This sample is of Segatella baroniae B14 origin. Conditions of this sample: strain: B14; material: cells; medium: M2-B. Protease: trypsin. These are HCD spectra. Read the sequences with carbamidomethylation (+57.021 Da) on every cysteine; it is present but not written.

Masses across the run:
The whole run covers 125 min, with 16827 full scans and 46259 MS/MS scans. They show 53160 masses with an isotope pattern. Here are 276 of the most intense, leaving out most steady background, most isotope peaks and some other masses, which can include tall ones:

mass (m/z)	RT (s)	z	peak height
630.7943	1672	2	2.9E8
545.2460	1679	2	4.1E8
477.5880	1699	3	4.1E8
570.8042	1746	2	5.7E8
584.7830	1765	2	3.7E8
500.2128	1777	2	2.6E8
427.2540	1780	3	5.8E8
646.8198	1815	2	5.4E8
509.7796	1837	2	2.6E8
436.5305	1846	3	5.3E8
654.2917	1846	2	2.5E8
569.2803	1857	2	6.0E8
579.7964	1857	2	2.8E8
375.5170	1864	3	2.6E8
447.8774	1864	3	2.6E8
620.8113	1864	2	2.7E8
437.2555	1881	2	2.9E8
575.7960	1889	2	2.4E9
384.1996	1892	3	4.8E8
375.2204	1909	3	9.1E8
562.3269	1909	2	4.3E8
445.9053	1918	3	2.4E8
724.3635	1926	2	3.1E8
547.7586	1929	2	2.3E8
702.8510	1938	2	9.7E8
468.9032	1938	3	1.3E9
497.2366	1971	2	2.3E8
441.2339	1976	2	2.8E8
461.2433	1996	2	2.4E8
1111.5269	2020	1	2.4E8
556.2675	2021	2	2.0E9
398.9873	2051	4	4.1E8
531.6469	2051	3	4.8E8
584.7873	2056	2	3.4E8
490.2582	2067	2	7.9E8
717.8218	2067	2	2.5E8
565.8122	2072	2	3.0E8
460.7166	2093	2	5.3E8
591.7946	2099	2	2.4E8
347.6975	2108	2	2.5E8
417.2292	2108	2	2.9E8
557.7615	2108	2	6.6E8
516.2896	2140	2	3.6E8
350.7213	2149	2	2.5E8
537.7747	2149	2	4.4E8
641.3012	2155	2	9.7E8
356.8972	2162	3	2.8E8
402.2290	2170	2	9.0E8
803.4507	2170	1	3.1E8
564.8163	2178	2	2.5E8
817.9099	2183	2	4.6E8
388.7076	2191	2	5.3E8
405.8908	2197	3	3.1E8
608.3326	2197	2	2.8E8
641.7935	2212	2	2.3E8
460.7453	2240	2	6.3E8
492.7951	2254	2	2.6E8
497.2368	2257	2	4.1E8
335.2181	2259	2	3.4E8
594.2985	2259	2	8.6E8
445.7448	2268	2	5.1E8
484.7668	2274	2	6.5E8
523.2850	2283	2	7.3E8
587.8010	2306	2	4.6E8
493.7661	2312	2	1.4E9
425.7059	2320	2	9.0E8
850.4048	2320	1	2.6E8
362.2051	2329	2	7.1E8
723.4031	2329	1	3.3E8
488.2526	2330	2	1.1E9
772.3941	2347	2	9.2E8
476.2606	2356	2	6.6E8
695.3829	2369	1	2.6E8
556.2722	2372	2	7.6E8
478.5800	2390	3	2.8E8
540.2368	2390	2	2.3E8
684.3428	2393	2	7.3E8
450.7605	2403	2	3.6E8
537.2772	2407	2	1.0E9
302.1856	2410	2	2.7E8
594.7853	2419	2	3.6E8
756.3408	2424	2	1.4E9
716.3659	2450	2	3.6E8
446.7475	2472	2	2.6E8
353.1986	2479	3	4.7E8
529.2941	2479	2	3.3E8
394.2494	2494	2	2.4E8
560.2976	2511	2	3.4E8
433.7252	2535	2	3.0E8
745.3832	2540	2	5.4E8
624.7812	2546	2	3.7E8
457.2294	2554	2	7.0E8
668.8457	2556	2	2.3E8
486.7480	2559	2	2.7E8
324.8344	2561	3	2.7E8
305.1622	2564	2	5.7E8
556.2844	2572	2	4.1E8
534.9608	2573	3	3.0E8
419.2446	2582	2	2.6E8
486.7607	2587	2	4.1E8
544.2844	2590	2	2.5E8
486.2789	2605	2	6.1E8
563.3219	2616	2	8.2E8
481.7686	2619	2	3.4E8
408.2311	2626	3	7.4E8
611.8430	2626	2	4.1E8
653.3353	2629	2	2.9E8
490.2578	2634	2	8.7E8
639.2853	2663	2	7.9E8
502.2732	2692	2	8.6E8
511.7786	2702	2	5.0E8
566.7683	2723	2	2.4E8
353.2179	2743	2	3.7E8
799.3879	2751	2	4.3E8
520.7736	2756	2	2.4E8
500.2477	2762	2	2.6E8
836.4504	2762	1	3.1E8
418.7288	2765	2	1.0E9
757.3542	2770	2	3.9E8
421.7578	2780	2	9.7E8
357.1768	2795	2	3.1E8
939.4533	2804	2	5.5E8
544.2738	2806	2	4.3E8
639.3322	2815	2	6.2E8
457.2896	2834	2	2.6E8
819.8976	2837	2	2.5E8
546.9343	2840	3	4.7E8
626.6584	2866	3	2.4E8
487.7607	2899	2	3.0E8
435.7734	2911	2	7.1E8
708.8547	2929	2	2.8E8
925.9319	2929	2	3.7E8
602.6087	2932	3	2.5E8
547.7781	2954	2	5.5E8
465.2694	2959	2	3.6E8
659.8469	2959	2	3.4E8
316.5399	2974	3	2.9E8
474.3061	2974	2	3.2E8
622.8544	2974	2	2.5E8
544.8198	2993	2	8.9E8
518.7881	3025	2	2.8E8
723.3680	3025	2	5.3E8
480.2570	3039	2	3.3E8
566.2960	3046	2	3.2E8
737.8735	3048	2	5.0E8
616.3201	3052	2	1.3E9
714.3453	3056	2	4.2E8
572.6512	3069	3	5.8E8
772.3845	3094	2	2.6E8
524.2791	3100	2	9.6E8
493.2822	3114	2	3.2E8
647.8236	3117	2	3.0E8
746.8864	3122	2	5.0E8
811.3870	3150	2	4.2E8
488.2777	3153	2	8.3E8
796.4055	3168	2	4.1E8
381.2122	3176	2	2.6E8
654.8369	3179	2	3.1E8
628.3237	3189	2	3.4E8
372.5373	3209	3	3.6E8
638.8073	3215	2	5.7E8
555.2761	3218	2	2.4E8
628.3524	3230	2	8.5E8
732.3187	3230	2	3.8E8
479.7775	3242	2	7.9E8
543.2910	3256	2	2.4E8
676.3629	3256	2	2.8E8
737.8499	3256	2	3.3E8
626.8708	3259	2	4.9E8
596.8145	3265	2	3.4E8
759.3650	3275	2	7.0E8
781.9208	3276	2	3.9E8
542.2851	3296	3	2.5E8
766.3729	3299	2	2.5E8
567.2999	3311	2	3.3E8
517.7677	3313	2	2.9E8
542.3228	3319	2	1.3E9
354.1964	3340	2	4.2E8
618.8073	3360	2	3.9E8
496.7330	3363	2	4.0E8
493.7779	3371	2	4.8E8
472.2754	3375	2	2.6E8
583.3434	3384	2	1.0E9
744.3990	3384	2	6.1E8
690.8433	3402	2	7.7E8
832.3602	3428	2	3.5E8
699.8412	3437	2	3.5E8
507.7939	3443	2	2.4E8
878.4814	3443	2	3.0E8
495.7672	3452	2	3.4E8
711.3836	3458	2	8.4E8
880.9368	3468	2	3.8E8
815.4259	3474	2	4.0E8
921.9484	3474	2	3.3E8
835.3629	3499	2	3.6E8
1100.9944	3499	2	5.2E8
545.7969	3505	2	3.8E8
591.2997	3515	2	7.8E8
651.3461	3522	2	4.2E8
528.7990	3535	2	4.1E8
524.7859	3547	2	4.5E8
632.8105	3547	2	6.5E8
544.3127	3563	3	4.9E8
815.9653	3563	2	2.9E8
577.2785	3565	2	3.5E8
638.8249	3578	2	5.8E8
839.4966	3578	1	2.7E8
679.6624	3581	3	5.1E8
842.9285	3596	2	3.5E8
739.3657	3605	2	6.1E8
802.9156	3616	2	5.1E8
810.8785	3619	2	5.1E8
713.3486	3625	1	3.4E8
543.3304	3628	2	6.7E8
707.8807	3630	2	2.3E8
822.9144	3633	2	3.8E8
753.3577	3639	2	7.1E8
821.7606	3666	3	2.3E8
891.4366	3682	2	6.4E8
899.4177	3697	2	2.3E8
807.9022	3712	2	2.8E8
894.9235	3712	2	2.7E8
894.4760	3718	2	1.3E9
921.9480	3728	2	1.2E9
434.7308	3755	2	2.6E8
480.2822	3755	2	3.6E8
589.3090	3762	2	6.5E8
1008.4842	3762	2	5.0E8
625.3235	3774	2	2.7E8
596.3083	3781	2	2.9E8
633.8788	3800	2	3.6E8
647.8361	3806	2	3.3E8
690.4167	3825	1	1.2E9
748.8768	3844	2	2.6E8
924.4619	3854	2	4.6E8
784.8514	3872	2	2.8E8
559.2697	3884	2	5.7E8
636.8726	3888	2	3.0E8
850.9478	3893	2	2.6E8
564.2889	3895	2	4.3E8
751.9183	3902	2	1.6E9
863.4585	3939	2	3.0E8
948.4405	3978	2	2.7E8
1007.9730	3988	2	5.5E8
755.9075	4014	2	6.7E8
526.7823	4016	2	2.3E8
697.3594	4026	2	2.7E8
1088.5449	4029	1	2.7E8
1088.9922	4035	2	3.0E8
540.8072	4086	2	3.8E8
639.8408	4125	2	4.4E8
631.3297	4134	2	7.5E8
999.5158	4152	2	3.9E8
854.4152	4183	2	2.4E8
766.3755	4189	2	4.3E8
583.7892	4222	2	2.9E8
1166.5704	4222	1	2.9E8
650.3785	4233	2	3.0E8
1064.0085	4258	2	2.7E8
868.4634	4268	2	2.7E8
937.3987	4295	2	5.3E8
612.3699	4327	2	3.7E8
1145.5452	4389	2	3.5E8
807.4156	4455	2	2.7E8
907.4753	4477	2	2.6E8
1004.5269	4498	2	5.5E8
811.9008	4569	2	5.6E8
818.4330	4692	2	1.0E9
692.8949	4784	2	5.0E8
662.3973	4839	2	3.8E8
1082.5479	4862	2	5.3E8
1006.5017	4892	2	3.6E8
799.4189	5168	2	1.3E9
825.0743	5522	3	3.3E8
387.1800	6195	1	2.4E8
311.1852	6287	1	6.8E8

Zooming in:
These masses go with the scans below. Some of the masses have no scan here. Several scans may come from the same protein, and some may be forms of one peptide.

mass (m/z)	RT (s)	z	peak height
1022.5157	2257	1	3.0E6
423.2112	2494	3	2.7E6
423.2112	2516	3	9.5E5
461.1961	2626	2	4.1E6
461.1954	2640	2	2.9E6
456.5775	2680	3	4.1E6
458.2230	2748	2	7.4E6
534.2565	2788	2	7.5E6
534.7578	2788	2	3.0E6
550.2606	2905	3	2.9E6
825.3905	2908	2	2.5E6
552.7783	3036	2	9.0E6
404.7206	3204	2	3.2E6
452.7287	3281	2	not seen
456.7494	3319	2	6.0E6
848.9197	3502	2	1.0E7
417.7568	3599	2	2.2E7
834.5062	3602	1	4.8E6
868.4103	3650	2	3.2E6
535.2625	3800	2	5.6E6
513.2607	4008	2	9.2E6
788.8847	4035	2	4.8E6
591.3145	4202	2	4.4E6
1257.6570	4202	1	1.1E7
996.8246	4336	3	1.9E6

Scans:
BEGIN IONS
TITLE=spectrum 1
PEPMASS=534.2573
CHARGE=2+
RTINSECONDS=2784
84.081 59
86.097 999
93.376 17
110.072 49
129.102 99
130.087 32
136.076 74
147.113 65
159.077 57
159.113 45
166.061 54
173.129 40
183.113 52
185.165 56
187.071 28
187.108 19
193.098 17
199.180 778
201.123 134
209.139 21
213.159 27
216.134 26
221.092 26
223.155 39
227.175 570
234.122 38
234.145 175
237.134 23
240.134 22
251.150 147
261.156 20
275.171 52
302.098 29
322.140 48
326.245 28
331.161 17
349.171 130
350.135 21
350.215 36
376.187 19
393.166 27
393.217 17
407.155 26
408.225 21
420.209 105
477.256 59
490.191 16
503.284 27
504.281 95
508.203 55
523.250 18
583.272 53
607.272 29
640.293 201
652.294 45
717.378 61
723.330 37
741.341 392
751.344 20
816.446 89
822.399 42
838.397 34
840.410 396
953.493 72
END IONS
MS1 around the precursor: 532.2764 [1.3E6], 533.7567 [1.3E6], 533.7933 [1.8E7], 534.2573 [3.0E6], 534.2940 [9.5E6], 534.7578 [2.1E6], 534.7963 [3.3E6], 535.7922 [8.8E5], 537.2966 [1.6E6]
Interpreted peaks: 147.113 y1 +K, 261.156 y2 +N, 408.225 y3 +F, 523.250 y4 +D, 652.294 y5 +E, 376.187 y6^2+ +V, 838.397 y7 +S, 129.102 y1-H2O, 130.087 y1-NH3, 201.123 a2, 84.081 imm K-NH3
Peptide call: EVSVEDFNK selected as M+1, fairly confident, 85%; something unlisted, doubtful, 15%
Likely interfering peptide: ILVTGYADSK/2 at m/z 533.79, with 227.175 b2, 234.145 y2, 326.245 b3, 349.171 y3, 420.209 y4, 583.272 y5, 640.293 y6, 741.341 y7, 840.410 y8, 953.493 y9

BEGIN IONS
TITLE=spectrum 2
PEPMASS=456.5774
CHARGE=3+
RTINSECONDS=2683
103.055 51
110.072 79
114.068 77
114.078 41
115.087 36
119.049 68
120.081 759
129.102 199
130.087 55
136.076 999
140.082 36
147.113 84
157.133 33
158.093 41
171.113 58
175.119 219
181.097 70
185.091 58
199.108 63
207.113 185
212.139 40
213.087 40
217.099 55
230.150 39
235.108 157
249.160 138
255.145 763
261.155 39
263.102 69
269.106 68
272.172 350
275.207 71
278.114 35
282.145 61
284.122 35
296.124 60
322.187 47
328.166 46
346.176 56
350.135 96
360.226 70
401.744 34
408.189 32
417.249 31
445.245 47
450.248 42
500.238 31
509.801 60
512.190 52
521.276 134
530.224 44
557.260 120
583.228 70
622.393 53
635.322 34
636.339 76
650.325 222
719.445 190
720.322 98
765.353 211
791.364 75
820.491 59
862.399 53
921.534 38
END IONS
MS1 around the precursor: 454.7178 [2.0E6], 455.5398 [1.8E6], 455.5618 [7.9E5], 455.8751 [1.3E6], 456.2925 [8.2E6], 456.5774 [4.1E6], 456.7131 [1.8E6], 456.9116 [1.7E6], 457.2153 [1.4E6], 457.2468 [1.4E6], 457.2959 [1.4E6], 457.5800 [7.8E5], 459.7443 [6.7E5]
Interpreted peaks: 147.113 y1 +K, 275.207 y2 +K, 622.393 y5 +TFV, 719.445 y6 +P, 360.226 y6^2+, 820.491 y7 +T, 921.534 y8 +T, 509.801 y9^2+ +P, 235.108 b2 +YA, 350.135 b3 +D, 129.102 y1-H2O, 130.087 y1-NH3, 401.744 y7-H2O^2+, 217.099 b2-H2O, 530.224 b5-H2O, 207.113 a2, 171.113 internal PT-CO, 181.097 internal PT-H2O, 185.091 internal DP-CO, 199.108 internal PT, 213.087 internal DP, 284.122 internal ADP, 328.166 internal PTF-H2O, 346.176 internal PTF, 445.245 internal PTFV, 120.081 imm F, 136.076 imm Y
Peptide call: YADPTTPTFVKK, confident, 99%
Source protein: Glycosyl hydrolase, family 88 (PBR_2585, D8DYU0, Segatella baroniae)
Likely interfering peptide: HMENAFNLM[+15.9949]NK/3 at m/z 455.54, with 261.155 y2, 269.106 b2, 408.189 y3, 512.190 b4, 521.276 y4, 583.228 b5, 635.322 y5

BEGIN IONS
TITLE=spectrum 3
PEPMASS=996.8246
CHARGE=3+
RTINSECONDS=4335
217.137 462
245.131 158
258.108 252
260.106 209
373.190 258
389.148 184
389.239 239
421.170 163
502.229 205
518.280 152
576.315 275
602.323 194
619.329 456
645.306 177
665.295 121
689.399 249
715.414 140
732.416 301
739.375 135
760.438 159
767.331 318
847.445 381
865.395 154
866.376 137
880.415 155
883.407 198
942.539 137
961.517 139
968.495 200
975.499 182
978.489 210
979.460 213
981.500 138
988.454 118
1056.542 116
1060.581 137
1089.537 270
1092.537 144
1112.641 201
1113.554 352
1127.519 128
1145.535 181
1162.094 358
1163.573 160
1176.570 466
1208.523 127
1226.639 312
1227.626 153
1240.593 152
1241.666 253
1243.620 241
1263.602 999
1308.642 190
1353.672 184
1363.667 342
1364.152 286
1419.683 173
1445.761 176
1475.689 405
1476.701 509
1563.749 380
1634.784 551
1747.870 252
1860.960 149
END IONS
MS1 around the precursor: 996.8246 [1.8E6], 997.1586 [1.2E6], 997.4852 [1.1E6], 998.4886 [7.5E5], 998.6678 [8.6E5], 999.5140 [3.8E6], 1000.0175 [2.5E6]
Interpreted peaks: none made
Peptide call: no peptide assigned
Some peaks fit a peptide that may have been co-isolated: IMQEYPDLHLIASGGVSSNQDITELEK/3 at m/z 996.49, with 245.131 b2, 373.190 b3, 389.239 y3, 502.229 b4, 518.280 y4, 619.329 y5, 665.295 b5, 732.416 y6, 847.445 y7, 975.499 y8, 1089.537 y9, 1127.519 b9, 1176.570 y10, 1263.602 y11, 1563.749 y15, 1634.784 y16, 1747.870 y17, 1860.960 y18

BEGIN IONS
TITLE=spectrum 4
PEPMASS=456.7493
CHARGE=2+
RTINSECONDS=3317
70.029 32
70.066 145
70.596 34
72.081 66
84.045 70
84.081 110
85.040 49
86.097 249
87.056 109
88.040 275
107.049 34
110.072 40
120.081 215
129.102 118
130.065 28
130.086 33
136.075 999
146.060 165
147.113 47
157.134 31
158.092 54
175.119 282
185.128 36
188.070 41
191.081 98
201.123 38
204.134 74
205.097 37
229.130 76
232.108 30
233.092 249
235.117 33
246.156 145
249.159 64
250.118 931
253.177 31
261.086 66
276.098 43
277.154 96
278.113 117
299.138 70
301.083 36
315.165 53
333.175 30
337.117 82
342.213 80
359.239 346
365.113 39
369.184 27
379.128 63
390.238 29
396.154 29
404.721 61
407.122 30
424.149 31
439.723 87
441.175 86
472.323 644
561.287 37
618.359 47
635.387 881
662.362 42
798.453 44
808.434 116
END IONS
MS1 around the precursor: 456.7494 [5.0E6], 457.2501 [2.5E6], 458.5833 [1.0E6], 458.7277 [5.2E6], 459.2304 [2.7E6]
Interpreted peaks: 175.119 y1 +R, 246.156 y2 +A, 359.239 y3 +L, 472.323 y4 +L, 635.387 y5 +Y, 798.453 y6 +Y, 278.113 b2 +NY, 441.175 b3 +Y, 158.092 y1-NH3, 229.130 y2-NH3, 342.213 y3-NH3, 618.359 y5-NH3, 261.086 b2-NH3, 424.149 b3-NH3, 87.056 a1, 250.118 a2, 157.134 internal LA-CO, 185.128 internal LA, 249.159 internal YL-CO, 277.154 internal YL, 390.238 internal YLL, 86.097 imm L/I, 136.075 imm Y
Peptide call: NYYLLAR, confident, 99%
Source protein: Peptidoglycan hydrolase (PBR_2078, D8DY42, Segatella baroniae)

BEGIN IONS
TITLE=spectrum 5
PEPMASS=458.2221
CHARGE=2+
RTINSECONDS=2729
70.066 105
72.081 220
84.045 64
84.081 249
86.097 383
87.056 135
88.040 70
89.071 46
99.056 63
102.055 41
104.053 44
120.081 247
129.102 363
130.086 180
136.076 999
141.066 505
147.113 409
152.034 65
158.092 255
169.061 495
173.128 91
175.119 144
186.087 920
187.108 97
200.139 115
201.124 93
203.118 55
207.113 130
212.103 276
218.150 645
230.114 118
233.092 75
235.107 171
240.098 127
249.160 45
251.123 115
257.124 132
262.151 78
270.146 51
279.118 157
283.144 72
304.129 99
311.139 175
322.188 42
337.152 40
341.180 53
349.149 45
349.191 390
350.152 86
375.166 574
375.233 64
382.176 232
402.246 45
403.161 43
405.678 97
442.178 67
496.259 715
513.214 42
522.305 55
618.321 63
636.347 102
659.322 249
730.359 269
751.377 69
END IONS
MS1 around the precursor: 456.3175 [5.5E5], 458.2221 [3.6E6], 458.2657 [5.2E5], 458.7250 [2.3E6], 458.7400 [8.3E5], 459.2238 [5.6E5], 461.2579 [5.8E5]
Interpreted peaks: 147.113 y1 +K, 218.150 y2 +A, 349.191 y3 +M, 496.259 y4 +F, 659.322 y5 +Y, 730.359 y6 +A, 186.087 b2 +AN, 257.124 b3 +A, 129.102 y1-H2O, 130.086 y1-NH3, 200.139 y2-H2O, 201.124 y2-NH3, 169.061 b2-NH3, 240.098 b3-NH3, 403.161 b4-NH3, 158.092 a2, 207.113 internal AY-CO, 235.107 internal AY, 251.123 internal FM-CO, 279.118 internal FM, 283.144 internal YF-CO, 311.139 internal YF, 349.149 internal NAY, 350.152 internal FMA, 382.176 internal AYF, 442.178 internal YFM, 513.214 internal AYFM, 84.081 imm K-NH3, 87.056 imm N, 104.053 imm M, 120.081 imm F, 136.076 imm Y
Peptide call: ANAYFMAK, confident, 99%
Source protein: Glycosyl hydrolase, family 88 (PBR_2585, D8DYU0, Segatella baroniae)

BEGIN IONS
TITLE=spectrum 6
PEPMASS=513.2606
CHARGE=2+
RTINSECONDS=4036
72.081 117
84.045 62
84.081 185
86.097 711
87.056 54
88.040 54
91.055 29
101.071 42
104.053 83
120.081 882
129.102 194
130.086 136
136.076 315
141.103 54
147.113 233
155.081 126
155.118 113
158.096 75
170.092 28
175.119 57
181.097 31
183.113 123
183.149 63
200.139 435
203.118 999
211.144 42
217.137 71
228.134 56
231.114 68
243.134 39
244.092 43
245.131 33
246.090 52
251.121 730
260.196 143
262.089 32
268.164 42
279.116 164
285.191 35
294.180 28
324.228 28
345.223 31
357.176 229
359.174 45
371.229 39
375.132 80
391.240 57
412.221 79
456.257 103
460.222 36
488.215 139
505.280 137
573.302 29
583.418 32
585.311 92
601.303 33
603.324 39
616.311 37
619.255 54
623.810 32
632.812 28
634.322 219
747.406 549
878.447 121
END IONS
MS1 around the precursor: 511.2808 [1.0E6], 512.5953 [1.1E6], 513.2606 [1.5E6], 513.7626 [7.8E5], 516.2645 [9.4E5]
Interpreted peaks: 147.113 y1 +K, 260.196 y2 +I, 391.240 y3 +M, 505.280 y4 +N, 634.322 y5 +E, 747.406 y6 +I, 878.447 y7 +M, 279.116 b2 +FM, 129.102 y1-H2O, 130.086 y1-NH3, 616.311 y5-H2O, 251.121 a2, 217.137 internal MI-CO, 243.134 internal IE, 244.092 internal EN, 245.131 internal MI, 246.090 internal NM, 357.176 internal IEN, 359.174 internal NMI, 375.132 internal ENM, 488.215 internal MIEN, 84.045 imm E-H2O, 84.081 imm K-NH3, 86.097 imm L/I, 87.056 imm N, 104.053 imm M, 120.081 imm F
Peptide call: FMIENMIK, confident, 99%
Source protein: Glycosyl hydrolase, family 88 (PBR_2585, D8DYU0, Segatella baroniae)

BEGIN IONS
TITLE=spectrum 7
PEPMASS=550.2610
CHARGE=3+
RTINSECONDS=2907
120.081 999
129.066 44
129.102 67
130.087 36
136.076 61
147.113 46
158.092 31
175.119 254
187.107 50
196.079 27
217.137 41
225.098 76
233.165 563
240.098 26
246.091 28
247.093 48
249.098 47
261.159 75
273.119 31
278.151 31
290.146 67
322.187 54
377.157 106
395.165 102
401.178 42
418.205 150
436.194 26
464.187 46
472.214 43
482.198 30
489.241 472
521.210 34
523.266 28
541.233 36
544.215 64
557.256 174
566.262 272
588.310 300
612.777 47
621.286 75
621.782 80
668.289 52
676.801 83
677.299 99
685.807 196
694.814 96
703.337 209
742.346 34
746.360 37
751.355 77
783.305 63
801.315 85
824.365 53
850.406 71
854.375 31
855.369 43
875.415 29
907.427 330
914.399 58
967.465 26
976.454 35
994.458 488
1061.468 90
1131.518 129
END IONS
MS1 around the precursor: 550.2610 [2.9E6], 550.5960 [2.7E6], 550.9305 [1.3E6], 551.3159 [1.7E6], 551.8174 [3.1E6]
Interpreted peaks: 175.119 y1 +R, 290.146 y2 +D, 418.205 y3 +Q, 489.241 y4 +A, 588.310 y5 +V, 703.337 y6 +D, 850.406 y7 +F, 907.427 y8 +G, 994.458 y9 +S, 1131.518 y10 +H, 566.262 y10^2+, 694.814 y12^2+ +EQ, 751.355 y13^2+ +I, 261.159 b2 +FI, 742.346 b6, 1061.468 b9 +GFD, 158.092 y1-NH3, 273.119 y2-NH3, 401.178 y3-NH3, 472.214 y4-NH3, 976.454 y9-H2O, 557.256 y10-H2O^2+, 621.286 y11-H2O^2+, 621.782 y11-NH3^2+, 685.807 y12-H2O^2+, 233.165 a2, 225.098 internal HS, 377.157 internal EQH-H2O, 395.165 internal EQH, 482.198 internal EQHS, 120.081 imm F
Peptide call: FIEQHSGFDVAQDR, confident, 99%
Source protein: Peptidoglycan hydrolase (PBR_2078, D8DY42, Segatella baroniae)

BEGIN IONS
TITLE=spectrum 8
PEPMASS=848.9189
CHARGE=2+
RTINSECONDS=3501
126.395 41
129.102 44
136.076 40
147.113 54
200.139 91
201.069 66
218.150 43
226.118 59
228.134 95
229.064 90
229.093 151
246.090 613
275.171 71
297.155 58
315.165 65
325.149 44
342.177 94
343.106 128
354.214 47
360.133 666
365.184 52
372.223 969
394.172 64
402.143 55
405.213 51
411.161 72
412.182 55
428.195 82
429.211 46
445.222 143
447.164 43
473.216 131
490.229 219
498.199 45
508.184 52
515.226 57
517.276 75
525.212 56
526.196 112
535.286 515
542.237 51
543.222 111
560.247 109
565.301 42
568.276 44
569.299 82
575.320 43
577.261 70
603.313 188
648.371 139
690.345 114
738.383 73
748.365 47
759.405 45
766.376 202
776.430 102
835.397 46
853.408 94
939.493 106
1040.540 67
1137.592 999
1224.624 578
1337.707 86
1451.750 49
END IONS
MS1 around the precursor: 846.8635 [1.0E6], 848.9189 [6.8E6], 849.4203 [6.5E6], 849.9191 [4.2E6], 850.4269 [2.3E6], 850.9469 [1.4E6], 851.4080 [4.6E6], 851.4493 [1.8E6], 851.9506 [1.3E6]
Interpreted peaks: 147.113 y1 +K, 218.150 y2 +A, 275.171 y3 +G, 372.223 y4 +P, 535.286 y5 +Y, 648.371 y6 +I, 776.430 y7 +Q, 939.493 y8 +Y, 1040.540 y9 +T, 1137.592 y10 +P, 569.299 y10^2+, 1224.624 y11 +S, 1337.707 y12 +L, 1451.750 y13 +N, 246.090 b2 +MN, 360.133 b3 +N, 473.216 b4 +L, 560.247 b5 +S, 129.102 y1-H2O, 200.139 y2-H2O, 354.214 y4-H2O, 759.405 y7-NH3, 229.064 b2-NH3, 343.106 b3-NH3, 542.237 b5-H2O, 543.222 b5-NH3, 445.222 a4, 226.118 internal PGA, 228.134 internal NL, 229.093 internal NN, 297.155 internal NLS-H2O, 315.165 internal NLS, 342.177 internal NNL, 405.213 internal YQI, 429.211 internal NNLS, 490.229 internal PTYQ, 568.276 internal YQIY, 603.313 internal PTYQI, 766.376 internal PTYQIY, 136.076 imm Y
Peptide call: MNNLSPTYQIYPGAK, confident, 99%
Source protein: Peptidoglycan hydrolase (PBR_2078, D8DY42, Segatella baroniae)

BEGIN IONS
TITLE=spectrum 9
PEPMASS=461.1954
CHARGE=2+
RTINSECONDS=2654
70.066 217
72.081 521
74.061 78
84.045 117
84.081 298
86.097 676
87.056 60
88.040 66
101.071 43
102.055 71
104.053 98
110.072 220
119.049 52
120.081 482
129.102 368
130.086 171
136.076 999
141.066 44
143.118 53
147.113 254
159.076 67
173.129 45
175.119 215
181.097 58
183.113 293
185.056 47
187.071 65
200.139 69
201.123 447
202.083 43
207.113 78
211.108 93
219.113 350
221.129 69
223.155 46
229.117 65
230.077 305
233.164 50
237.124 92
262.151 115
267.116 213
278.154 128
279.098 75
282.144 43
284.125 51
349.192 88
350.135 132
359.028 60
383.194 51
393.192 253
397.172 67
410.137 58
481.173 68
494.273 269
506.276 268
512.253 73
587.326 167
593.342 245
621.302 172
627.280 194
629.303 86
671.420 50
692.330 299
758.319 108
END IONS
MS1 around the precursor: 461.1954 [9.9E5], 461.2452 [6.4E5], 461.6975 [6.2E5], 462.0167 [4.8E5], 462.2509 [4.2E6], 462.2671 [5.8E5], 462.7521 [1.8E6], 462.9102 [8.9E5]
Interpreted peaks: 147.113 y1 +K, 278.154 y2 +M, 349.192 y3 +A, 512.253 y4 +Y, 627.280 y5 +D, 758.319 y6 +M, 410.137 b3 +YMD, 129.102 y1-H2O, 130.086 y1-NH3, 267.116 a2, 350.135 internal DYA, 481.173 internal MDYA, 84.081 imm K-NH3, 88.040 imm D, 104.053 imm M, 136.076 imm Y
Peptide call: YMDYAMK, confident, 99%
Source protein: Glycosyl hydrolase, family 88 (PBR_2585, D8DYU0, Segatella baroniae)

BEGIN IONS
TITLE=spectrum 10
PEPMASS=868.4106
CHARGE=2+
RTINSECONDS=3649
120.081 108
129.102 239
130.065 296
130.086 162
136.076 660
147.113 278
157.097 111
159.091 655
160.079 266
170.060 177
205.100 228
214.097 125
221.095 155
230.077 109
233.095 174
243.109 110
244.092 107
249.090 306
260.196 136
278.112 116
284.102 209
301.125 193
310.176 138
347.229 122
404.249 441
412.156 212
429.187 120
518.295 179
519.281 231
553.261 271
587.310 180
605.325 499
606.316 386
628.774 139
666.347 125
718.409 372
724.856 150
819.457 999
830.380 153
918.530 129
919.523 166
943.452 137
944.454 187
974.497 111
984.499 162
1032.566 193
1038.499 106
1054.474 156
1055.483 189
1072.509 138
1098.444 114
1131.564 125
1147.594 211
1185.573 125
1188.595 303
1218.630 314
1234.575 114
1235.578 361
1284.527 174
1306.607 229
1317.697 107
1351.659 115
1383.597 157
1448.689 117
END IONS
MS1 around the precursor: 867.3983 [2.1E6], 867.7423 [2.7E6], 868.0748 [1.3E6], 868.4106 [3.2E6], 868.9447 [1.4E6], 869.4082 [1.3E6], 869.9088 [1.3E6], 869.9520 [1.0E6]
Interpreted peaks: 147.113 y1 +K, 310.176 y2 +Y, 553.261 y4 +DQ, 666.347 y5 +I, 943.452 y7 +NY, 1234.575 y9 +YQ, 429.187 b3 +WNQ, 129.102 y1-H2O, 130.086 y1-NH3, 1054.474 y8-NH3, 284.102 b2-NH3, 136.076 imm Y, 159.091 imm W, 944.454 y7 iso1, 1055.483 y8-NH3 iso1, 1235.578 y9 iso1
Peptide call: WNQAYQNYIDQYK selected as M+2, fairly confident, 85%; something unlisted, doubtful, 15%
Source protein: Peptidoglycan hydrolase (PBR_2078, D8DY42, Segatella baroniae)

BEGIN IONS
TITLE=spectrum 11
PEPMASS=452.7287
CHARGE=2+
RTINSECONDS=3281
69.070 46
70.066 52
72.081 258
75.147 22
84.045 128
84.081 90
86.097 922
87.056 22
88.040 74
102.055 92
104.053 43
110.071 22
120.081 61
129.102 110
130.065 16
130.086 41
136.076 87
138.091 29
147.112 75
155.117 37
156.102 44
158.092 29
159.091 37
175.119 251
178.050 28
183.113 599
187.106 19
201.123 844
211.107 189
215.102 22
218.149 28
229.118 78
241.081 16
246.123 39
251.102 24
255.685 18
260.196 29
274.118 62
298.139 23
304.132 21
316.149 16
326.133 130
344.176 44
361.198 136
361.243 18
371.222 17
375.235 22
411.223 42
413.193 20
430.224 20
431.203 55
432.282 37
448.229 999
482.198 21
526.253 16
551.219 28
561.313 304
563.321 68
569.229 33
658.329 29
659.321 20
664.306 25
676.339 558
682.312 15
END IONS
Interpreted peaks: 175.119 y1 +R, 361.198 y2 +W, 448.229 y3 +S, 561.313 y4 +I, 676.339 y5 +D, 229.118 b2 +EV, 158.092 y1-NH3, 430.224 y3-H2O, 431.203 y3-NH3, 658.329 y5-H2O, 211.107 b2-H2O, 326.133 b3-H2O, 526.253 b5-H2O, 102.055 a1, 201.123 a2, 316.149 a3, 187.106 internal VD-CO, 215.102 internal VD, 246.123 internal SW-CO, 274.118 internal SW, 72.081 imm V, 84.045 imm E-H2O, 86.097 imm L/I, 88.040 imm D, 159.091 imm W
Peptide call: EVDISWR, confident, 99%
Source protein: Peptidoglycan hydrolase (PBR_2078, D8DY42, Segatella baroniae)

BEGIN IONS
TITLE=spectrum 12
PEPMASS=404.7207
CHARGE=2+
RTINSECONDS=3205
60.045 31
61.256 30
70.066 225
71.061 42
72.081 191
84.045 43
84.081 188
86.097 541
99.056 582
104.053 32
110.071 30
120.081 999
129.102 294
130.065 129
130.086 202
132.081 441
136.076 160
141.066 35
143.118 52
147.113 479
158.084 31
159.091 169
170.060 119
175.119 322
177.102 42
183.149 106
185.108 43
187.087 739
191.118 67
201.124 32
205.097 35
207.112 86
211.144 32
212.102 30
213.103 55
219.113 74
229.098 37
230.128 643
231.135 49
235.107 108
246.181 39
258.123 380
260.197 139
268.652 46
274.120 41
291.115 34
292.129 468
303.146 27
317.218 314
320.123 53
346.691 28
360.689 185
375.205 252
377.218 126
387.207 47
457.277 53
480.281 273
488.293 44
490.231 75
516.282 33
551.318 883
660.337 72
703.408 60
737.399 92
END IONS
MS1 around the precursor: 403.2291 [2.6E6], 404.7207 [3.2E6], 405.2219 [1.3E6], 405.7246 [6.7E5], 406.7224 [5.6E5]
Interpreted peaks: 147.113 y1 +K, 260.197 y2 +L, 317.218 y3 +G, 480.281 y4 +Y, 551.318 y5 +A, 737.399 y6 +W, 258.123 b2 +AW, 129.102 y1-H2O, 130.086 y1-NH3, 360.689 y6-NH3^2+, 230.128 a2, 292.129 internal AYG, 84.081 imm K-NH3, 86.097 imm L/I, 136.076 imm Y, 159.091 imm W
Peptide call: AWAYGLK, confident, 99%
Source protein: Peptidoglycan hydrolase (PBR_2078, D8DY42, Segatella baroniae)

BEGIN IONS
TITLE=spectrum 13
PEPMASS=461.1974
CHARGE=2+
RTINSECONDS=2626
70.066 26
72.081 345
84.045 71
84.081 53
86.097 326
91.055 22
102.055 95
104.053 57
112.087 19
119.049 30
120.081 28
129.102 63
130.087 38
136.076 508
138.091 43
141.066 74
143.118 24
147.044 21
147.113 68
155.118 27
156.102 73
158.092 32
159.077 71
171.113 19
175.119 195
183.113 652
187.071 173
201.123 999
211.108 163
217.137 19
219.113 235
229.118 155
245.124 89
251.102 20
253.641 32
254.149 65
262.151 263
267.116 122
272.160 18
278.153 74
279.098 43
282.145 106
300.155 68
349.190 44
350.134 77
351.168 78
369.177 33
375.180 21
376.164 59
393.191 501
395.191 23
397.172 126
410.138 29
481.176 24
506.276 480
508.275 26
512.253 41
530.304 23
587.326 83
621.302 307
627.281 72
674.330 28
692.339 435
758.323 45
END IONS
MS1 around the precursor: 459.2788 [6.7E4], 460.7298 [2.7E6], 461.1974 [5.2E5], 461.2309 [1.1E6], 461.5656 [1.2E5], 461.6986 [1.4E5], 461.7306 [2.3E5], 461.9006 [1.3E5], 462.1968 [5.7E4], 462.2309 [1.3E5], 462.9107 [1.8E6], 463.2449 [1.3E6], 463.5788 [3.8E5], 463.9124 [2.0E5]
Same precursor as scan 9 and at about the same time. The peaks in common include scan 9's b3, y1, y2, y3, y4, y5 and y6.
Interpreted peaks: 147.113 y1 +K, 278.153 y2 +M, 349.190 y3 +A, 512.253 y4 +Y, 627.281 y5 +D, 758.323 y6 +M, 410.138 b3 +YMD, 129.102 y1-H2O, 130.087 y1-NH3, 267.116 a2, 84.081 imm K-NH3, 104.053 imm M, 136.076 imm Y
Peptide call: YMDYAMK, fairly confident, 90%
Source protein: Glycosyl hydrolase, family 88 (PBR_2585, D8DYU0, Segatella baroniae)
Likely interfering peptide: EVADIMSR/2 at m/z 460.73, with 175.119 y1, 229.118 b2, 262.151 y2, 300.155 b3, 393.191 y3, 506.276 y4, 621.302 y5, 692.339 y6

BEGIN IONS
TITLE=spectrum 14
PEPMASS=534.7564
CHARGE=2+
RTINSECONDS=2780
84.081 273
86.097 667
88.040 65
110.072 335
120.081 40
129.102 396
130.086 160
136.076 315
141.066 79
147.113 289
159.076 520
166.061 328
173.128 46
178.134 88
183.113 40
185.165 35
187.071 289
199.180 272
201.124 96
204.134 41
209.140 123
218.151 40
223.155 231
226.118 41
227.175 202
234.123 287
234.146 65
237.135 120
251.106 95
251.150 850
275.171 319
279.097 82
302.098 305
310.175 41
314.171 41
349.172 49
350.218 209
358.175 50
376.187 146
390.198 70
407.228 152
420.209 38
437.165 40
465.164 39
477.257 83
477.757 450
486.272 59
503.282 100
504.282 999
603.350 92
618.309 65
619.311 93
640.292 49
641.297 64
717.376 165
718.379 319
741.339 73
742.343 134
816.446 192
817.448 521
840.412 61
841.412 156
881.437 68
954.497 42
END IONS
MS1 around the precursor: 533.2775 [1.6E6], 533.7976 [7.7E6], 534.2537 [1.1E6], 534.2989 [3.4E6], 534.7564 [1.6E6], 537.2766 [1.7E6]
Interpreted peaks: 147.113 y1 +K, 310.175 y2 +Y, 407.228 y3 +P, 504.282 y4 +P, 603.350 y5 +V, 881.437 y7 +DY, 187.071 b2 +DA, 302.098 b3 +D, 465.164 b4 +Y, 129.102 y1-H2O, 130.086 y1-NH3, 390.198 y3-NH3, 486.272 y4-H2O, 88.040 a1, 159.076 a2, 437.165 a4, 358.175 internal PPY, 84.081 imm K-NH3, 136.076 imm Y
Peptide call: DADYVPPYK selected as M+1, confident, 99%
Source protein: Glycosyl hydrolase, family 88 (PBR_2585, D8DYU0, Segatella baroniae)

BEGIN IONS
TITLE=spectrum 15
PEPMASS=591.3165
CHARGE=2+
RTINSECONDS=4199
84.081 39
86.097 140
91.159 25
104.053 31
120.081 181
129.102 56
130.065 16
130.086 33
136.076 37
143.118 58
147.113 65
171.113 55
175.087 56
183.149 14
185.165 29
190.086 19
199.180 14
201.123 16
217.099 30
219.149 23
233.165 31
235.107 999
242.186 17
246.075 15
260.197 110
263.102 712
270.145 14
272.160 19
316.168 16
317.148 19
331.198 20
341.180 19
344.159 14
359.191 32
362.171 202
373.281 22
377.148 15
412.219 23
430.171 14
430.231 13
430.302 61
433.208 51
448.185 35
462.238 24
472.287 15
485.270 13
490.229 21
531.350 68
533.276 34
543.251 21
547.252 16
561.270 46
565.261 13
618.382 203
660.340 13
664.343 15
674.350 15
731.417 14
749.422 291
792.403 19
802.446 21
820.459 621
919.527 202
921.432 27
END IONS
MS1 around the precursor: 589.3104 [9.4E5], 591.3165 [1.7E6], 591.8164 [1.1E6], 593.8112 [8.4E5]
Interpreted peaks: 147.113 y1 +K, 260.197 y2 +L, 373.281 y3 +I, 430.302 y4 +G, 531.350 y5 +T, 618.382 y6 +S, 749.422 y7 +M, 820.459 y8 +A, 919.527 y9 +V, 263.102 b2 +DF, 362.171 b3 +V, 433.208 b4 +A, 129.102 y1-H2O, 130.086 y1-NH3, 242.186 y2-H2O, 731.417 y7-H2O, 802.446 y8-H2O, 344.159 b3-H2O, 235.107 a2, 143.118 internal VA-CO, 171.113 internal VA, 272.160 internal TGI, 359.191 internal STGI, 377.148 internal MSTG, 84.081 imm K-NH3, 86.097 imm L/I, 104.053 imm M, 120.081 imm F
Peptide call: DFVAMSTGILK, confident, 99%
Source protein: Glycosyl hydrolase, family 88 (PBR_2585, D8DYU0, Segatella baroniae)

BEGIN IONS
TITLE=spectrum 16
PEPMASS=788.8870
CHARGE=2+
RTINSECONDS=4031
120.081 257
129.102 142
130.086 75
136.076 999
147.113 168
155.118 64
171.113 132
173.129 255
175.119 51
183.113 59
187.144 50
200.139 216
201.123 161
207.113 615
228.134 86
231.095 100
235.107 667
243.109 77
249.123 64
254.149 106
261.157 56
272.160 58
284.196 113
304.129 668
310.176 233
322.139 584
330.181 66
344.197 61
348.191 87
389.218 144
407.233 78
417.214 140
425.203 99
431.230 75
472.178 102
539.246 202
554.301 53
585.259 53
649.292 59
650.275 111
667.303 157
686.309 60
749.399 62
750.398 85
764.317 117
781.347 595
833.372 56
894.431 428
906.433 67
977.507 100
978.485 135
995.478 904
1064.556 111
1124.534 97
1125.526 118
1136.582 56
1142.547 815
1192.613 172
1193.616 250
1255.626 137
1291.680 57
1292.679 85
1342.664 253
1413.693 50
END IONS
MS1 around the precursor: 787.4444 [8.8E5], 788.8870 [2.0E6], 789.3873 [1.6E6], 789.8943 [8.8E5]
Interpreted peaks: 147.113 y1 +K, 310.176 y2 +Y, 425.203 y3 +D, 539.246 y4 +N, 667.303 y5 +Q, 781.347 y6 +N, 894.431 y7 +L, 995.478 y8 +T, 1142.547 y9 +F, 1255.626 y10 +L, 1342.664 y11 +S, 1413.693 y12 +A, 235.107 b2 +YA, 322.139 b3 +S, 129.102 y1-H2O, 130.086 y1-NH3, 649.292 y5-H2O, 650.275 y5-NH3, 764.317 y6-NH3, 1124.534 y9-H2O, 1125.526 y9-NH3, 304.129 b3-H2O, 417.214 b4-H2O, 207.113 a2, 173.129 internal SL-CO, 183.113 internal SL-H2O, 200.139 internal LN-CO, 201.123 internal SL, 228.134 internal LN, 243.109 internal NQ, 249.123 internal FT, 254.149 internal ASL-H2O, 261.157 internal LF, 272.160 internal ASL, 330.181 internal SLF-H2O, 348.191 internal SLF, 472.178 internal NQND, 120.081 imm F, 136.076 imm Y
Peptide call: YASLFTLNQNDYK, confident, 99%
Source protein: Peptidoglycan hydrolase (PBR_2078, D8DY42, Segatella baroniae)

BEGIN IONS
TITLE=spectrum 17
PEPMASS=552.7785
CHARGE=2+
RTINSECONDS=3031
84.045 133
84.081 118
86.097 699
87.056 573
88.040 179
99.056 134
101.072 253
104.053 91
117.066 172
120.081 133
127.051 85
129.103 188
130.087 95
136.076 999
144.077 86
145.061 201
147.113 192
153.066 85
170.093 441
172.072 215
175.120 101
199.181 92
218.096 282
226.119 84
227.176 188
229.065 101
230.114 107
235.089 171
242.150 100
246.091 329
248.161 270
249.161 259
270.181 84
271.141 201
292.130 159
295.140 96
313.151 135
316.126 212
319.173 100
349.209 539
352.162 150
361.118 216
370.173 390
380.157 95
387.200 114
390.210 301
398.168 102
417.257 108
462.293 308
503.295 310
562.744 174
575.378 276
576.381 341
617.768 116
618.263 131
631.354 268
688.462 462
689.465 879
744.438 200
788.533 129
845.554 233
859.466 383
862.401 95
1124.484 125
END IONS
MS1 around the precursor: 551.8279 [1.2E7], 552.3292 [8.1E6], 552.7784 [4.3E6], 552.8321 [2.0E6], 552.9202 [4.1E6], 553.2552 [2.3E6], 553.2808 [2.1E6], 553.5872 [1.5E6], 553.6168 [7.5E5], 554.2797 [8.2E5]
Interpreted peaks: 175.120 y1 +R, 319.173 y3 +SG, 390.210 y4 +A, 503.295 y5 +I, 631.354 y6 +Q, 744.438 y7 +L, 859.466 y8 +D, 246.091 b2 +NM, 361.118 b3 +D, 229.065 b2-NH3, 87.056 a1, 218.096 a2, 84.045 imm Q-NH3, 86.097 imm L/I, 88.040 imm D, 101.072 imm Q, 104.053 imm M
Peptide call: NMDLQIASGR, confident, 99%
Source protein: Glycosyl hydrolase, family 88 (PBR_2585, D8DYU0, Segatella baroniae)
Likely interfering peptide: GSNGVILITTK/2 at m/z 551.83, with 145.061 b2, 147.113 y1, 248.161 y2, 316.126 b4, 349.209 y3, 462.293 y4, 575.378 y5, 688.462 y6

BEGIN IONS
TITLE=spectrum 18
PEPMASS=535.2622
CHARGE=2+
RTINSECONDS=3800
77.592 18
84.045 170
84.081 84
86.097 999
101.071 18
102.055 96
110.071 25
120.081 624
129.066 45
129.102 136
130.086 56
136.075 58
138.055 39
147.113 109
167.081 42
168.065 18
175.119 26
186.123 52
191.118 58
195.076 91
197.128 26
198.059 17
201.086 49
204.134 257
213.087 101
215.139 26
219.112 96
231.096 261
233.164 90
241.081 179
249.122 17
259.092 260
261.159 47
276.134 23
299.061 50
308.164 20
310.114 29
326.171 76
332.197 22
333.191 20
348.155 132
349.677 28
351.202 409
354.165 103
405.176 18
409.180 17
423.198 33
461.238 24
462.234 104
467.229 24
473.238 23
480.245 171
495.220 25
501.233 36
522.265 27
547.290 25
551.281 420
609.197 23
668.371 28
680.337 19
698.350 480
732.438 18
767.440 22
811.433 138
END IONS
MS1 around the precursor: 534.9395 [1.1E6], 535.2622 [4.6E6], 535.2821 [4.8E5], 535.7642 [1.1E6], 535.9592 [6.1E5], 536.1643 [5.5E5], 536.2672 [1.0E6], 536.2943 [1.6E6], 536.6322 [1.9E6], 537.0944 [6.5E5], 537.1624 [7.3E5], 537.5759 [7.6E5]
Interpreted peaks: 147.113 y1 +K, 204.134 y2 +G, 351.202 y3 +F, 480.245 y4 +E, 551.281 y5 +A, 698.350 y6 +F, 349.677 y6^2+, 811.433 y7 +I, 259.092 b2 +EE, 129.102 y1-H2O, 130.086 y1-NH3, 186.123 y2-H2O, 333.191 y3-H2O, 462.234 y4-H2O, 680.337 y6-H2O, 241.081 b2-H2O, 354.165 b3-H2O, 501.233 b4-H2O, 102.055 a1, 231.096 a2, 191.118 internal FA-CO, 201.086 internal AE, 219.112 internal FA, 233.164 internal IF-CO, 261.159 internal IF, 332.197 internal IFA, 348.155 internal FAE, 405.176 internal AEFG, 461.238 internal EIFA, 495.220 internal FAEF, 84.045 imm E-H2O, 84.081 imm K-NH3, 86.097 imm L/I, 120.081 imm F
Peptide call: EEIFAEFGK, confident, 99%
Source protein: Small ribosomal subunit protein uS15 (rpsO, D8DVR1, Segatella baroniae)

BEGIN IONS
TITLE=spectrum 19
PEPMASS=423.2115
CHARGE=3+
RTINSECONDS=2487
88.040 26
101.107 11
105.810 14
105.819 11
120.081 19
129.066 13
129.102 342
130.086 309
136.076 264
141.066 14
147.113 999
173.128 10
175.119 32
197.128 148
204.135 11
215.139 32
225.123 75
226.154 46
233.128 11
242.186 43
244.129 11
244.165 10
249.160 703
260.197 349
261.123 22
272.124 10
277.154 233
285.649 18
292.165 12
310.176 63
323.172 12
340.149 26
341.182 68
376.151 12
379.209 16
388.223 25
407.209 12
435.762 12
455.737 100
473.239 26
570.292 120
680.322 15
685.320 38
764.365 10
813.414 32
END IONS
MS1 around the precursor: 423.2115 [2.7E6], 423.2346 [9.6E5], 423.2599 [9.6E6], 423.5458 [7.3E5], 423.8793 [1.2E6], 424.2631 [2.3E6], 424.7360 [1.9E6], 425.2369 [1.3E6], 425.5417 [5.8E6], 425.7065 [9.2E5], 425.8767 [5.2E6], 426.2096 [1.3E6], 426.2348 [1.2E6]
Interpreted peaks: 147.113 y1 +K, 310.176 y2 +Y, 473.239 y3 +Y, 570.292 y4 +P, 285.649 y4^2+, 685.320 y5 +D, 813.414 y6 +K, 407.209 y6^2+, 455.737 y7^2+ +P, 129.102 y1-H2O, 130.086 y1-NH3, 292.165 y2-H2O, 225.123 b2-H2O, 340.149 b3-H2O, 680.322 b6-H2O, 215.139 a2, 226.154 internal PK, 233.128 internal PY-CO, 244.129 internal KD, 261.123 internal PY, 341.182 internal DPK, 376.151 internal DPY, 764.365 internal PKDPYY, 88.040 imm D, 101.107 imm K, 136.076 imm Y
Peptide call: ELDPKDPYYK, confident, 99%
Source protein: Glycosyl hydrolase, family 88 (PBR_2585, D8DYU0, Segatella baroniae)

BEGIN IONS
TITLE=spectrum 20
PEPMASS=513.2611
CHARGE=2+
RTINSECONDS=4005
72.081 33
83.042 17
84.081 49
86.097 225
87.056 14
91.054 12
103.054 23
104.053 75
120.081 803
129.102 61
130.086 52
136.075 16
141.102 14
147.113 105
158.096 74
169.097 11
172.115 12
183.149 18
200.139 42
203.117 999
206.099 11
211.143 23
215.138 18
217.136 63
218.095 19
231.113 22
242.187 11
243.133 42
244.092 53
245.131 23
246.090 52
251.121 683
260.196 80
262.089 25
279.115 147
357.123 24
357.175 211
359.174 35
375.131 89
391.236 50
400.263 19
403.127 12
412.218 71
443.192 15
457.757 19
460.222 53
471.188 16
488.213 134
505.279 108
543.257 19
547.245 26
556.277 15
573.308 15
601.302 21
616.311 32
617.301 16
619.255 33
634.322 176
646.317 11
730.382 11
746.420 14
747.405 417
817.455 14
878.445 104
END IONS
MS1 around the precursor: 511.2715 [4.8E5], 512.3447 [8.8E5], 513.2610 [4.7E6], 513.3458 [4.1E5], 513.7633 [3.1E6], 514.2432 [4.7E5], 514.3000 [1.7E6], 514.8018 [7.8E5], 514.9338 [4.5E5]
The same precursor as scan 6. Shared peaks include scan 6's b2, y1, y2, y3, y4, y5, y6 and y7.
Interpreted peaks: 147.113 y1 +K, 260.196 y2 +I, 391.236 y3 +M, 505.279 y4 +N, 634.322 y5 +E, 747.405 y6 +I, 878.445 y7 +M, 279.115 b2 +FM, 129.102 y1-H2O, 130.086 y1-NH3, 242.187 y2-H2O, 616.311 y5-H2O, 617.301 y5-NH3, 730.382 y6-NH3, 251.121 a2, 215.138 internal IE-CO, 217.136 internal MI-CO, 218.095 internal NM-CO, 243.133 internal IE, 244.092 internal EN, 245.131 internal MI, 246.090 internal NM, 357.123 internal ENM-H2O, 357.175 internal IEN, 359.174 internal NMI, 375.131 internal ENM, 488.213 internal MIEN, 84.081 imm K-NH3, 86.097 imm L/I, 87.056 imm N, 104.053 imm M, 120.081 imm F
Peptide call: FMIENMIK, confident, 99%
Source protein: Glycosyl hydrolase, family 88 (PBR_2585, D8DYU0, Segatella baroniae)

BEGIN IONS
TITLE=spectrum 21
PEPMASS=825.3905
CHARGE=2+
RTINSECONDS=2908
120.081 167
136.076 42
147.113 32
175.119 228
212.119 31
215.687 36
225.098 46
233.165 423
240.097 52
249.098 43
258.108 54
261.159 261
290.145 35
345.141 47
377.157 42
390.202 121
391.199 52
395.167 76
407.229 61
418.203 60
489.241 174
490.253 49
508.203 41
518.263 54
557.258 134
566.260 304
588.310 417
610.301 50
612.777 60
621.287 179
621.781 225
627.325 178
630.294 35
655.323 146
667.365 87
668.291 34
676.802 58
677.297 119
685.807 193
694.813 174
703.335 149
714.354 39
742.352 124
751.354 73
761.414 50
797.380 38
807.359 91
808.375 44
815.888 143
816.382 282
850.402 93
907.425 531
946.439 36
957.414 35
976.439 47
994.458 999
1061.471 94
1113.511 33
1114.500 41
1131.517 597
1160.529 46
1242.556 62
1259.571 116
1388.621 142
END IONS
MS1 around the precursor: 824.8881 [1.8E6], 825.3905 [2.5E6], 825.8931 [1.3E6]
Interpreted peaks: 175.119 y1 +R, 290.145 y2 +D, 418.203 y3 +Q, 489.241 y4 +A, 588.310 y5 +V, 703.335 y6 +D, 850.402 y7 +F, 907.425 y8 +G, 994.458 y9 +S, 1131.517 y10 +H, 566.260 y10^2+, 1259.571 y11 +Q, 630.294 y11^2+, 1388.621 y12 +E, 694.813 y12^2+, 751.354 y13^2+ +I, 261.159 b2 +FI, 390.202 b3 +E, 518.263 b4 +Q, 655.323 b5 +H, 742.352 b6 +S, 946.439 b8 +GF, 1061.471 b9 +D, 1160.529 b10 +V, 976.439 y9-H2O, 1113.511 y10-H2O, 1114.500 y10-NH3, 557.258 y10-H2O^2+, 1242.556 y11-NH3, 621.287 y11-H2O^2+, 621.781 y11-NH3^2+, 685.807 y12-H2O^2+, 233.165 a2, 627.325 a5, 714.354 a6, 815.888 precursor-H2O^2+, 816.382 precursor-NH3^2+, 225.098 internal HS, 240.097 internal EQ-H2O, 258.108 internal EQ, 377.157 internal EQH-H2O, 395.167 internal EQH, 120.081 imm F
Peptide call: FIEQHSGFDVAQDR selected as M+1, confident, 99%
Source protein: Peptidoglycan hydrolase (PBR_2078, D8DY42, Segatella baroniae)

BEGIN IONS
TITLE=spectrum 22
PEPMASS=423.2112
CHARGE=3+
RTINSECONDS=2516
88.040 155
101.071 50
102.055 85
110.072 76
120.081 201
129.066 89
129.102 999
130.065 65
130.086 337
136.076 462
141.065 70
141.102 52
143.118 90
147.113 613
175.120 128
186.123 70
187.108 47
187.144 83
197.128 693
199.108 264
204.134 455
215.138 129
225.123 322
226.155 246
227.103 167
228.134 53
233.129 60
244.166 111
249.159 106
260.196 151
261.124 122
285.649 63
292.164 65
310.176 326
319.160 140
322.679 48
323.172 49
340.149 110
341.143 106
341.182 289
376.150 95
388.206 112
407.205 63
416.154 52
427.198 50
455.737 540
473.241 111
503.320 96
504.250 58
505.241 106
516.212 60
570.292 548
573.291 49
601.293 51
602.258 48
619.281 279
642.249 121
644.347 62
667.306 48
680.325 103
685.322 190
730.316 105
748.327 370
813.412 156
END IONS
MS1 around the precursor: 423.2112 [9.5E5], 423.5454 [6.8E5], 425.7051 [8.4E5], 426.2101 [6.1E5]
Same precursor as scan 19 and at about the same time. Shared peaks include scan 19's y1, y2, y3, y4, y4^2+, y5, y6 and y7^2+.
Interpreted peaks: 147.113 y1 +K, 310.176 y2 +Y, 473.241 y3 +Y, 570.292 y4 +P, 285.649 y4^2+, 685.322 y5 +D, 813.412 y6 +K, 455.737 y7^2+ +P, 129.102 y1-H2O, 130.086 y1-NH3, 292.164 y2-H2O, 667.306 y5-H2O, 504.250 y8-H2O^2+, 225.123 b2-H2O, 340.149 b3-H2O, 680.325 b6-H2O, 102.055 a1, 215.138 a2, 341.182 internal DPK, 376.150 internal DPY, 88.040 imm D, 136.076 imm Y
Peptide call: ELDPKDPYYK, confident, 99%
Source protein: Glycosyl hydrolase, family 88 (PBR_2585, D8DYU0, Segatella baroniae)

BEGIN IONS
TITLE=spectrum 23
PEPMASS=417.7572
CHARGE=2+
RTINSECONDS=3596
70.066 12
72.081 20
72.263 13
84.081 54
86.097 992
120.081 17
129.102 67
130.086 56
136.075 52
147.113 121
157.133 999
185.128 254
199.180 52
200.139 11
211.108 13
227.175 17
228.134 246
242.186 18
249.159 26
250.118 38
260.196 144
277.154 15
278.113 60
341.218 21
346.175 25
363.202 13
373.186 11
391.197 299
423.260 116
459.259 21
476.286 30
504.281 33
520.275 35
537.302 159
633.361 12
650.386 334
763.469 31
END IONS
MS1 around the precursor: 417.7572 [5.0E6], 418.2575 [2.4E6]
Interpreted peaks: 147.113 y1 +K, 260.196 y2 +L, 423.260 y3 +Y, 537.302 y4 +N, 650.386 y5 +L, 763.469 y6 +L, 185.128 b2 +AL, 129.102 y1-H2O, 130.086 y1-NH3, 242.186 y2-H2O, 520.275 y4-NH3, 633.361 y5-NH3, 157.133 a2, 199.180 internal LL-CO, 200.139 internal LN-CO, 227.175 internal LL, 228.134 internal LN, 249.159 internal YL-CO, 250.118 internal NY-CO, 277.154 internal YL, 278.113 internal NY, 341.218 internal LLN, 391.197 internal LNY, 504.281 internal LLNY, 84.081 imm K-NH3, 86.097 imm L/I, 136.075 imm Y
Peptide call: ALLNYLK, confident, 99%
Source protein: Small ribosomal subunit protein uS15 (rpsO, D8DVR1, Segatella baroniae)

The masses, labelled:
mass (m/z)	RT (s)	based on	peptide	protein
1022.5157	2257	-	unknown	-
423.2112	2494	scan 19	ELDPKDPYYK	Glycosyl hydrolase, family 88 (D8DYU0)
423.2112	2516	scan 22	ELDPKDPYYK	Glycosyl hydrolase, family 88 (D8DYU0)
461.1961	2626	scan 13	YMDYAMK	Glycosyl hydrolase, family 88 (D8DYU0)
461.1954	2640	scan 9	YMDYAMK	Glycosyl hydrolase, family 88 (D8DYU0)
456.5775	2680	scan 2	YADPTTPTFVKK	Glycosyl hydrolase, family 88 (D8DYU0)
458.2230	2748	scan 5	ANAYFMAK	Glycosyl hydrolase, family 88 (D8DYU0)
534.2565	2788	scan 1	EVSVEDFNK selected as M+1	-
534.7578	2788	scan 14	DADYVPPYK selected as M+1	Glycosyl hydrolase, family 88 (D8DYU0)
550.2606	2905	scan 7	FIEQHSGFDVAQDR	Peptidoglycan hydrolase (D8DY42)
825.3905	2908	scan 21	FIEQHSGFDVAQDR selected as M+1	Peptidoglycan hydrolase (D8DY42)
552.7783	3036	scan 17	NMDLQIASGR	Glycosyl hydrolase, family 88 (D8DYU0)
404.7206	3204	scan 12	AWAYGLK	Peptidoglycan hydrolase (D8DY42)
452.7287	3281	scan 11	EVDISWR	Peptidoglycan hydrolase (D8DY42)
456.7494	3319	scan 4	NYYLLAR	Peptidoglycan hydrolase (D8DY42)
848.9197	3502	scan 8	MNNLSPTYQIYPGAK	Peptidoglycan hydrolase (D8DY42)
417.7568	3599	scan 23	ALLNYLK	rpsO
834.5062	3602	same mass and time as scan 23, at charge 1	ALLNYLK	rpsO
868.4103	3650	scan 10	WNQAYQNYIDQYK selected as M+2	Peptidoglycan hydrolase (D8DY42)
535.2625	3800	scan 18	EEIFAEFGK	rpsO
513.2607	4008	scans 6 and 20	FMIENMIK	Glycosyl hydrolase, family 88 (D8DYU0)
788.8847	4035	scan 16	YASLFTLNQNDYK	Peptidoglycan hydrolase (D8DY42)
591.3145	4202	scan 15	DFVAMSTGILK	Glycosyl hydrolase, family 88 (D8DYU0)
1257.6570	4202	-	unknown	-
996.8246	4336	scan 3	unknown	-

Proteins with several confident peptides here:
- Scans 2, 5, 6, 9, 13, 14, 15, 17, 19, 20 and 22: 8 peptides of Glycosyl hydrolase, family 88 (PBR_2585, D8DYU0, Segatella baroniae). These scans cover residues 32-51, 125-142, 171-177, 201-209, 235-244 and 249-259 of its 375 residues.
- Scans 4, 7, 8, 10, 11, 12, 16 and 21: 7 peptides of Peptidoglycan hydrolase (PBR_2078, D8DY42, Segatella baroniae). These scans cover residues 33-45, 131-150, 184-197, 207-213, 224-230 and 293-307 of its 311 residues.
- Scans 18 and 23: 2 peptides of Small ribosomal subunit protein uS15 (rpsO, D8DVR1, Segatella baroniae). These scans cover residues 9-17 and 65-71 of its 89 residues.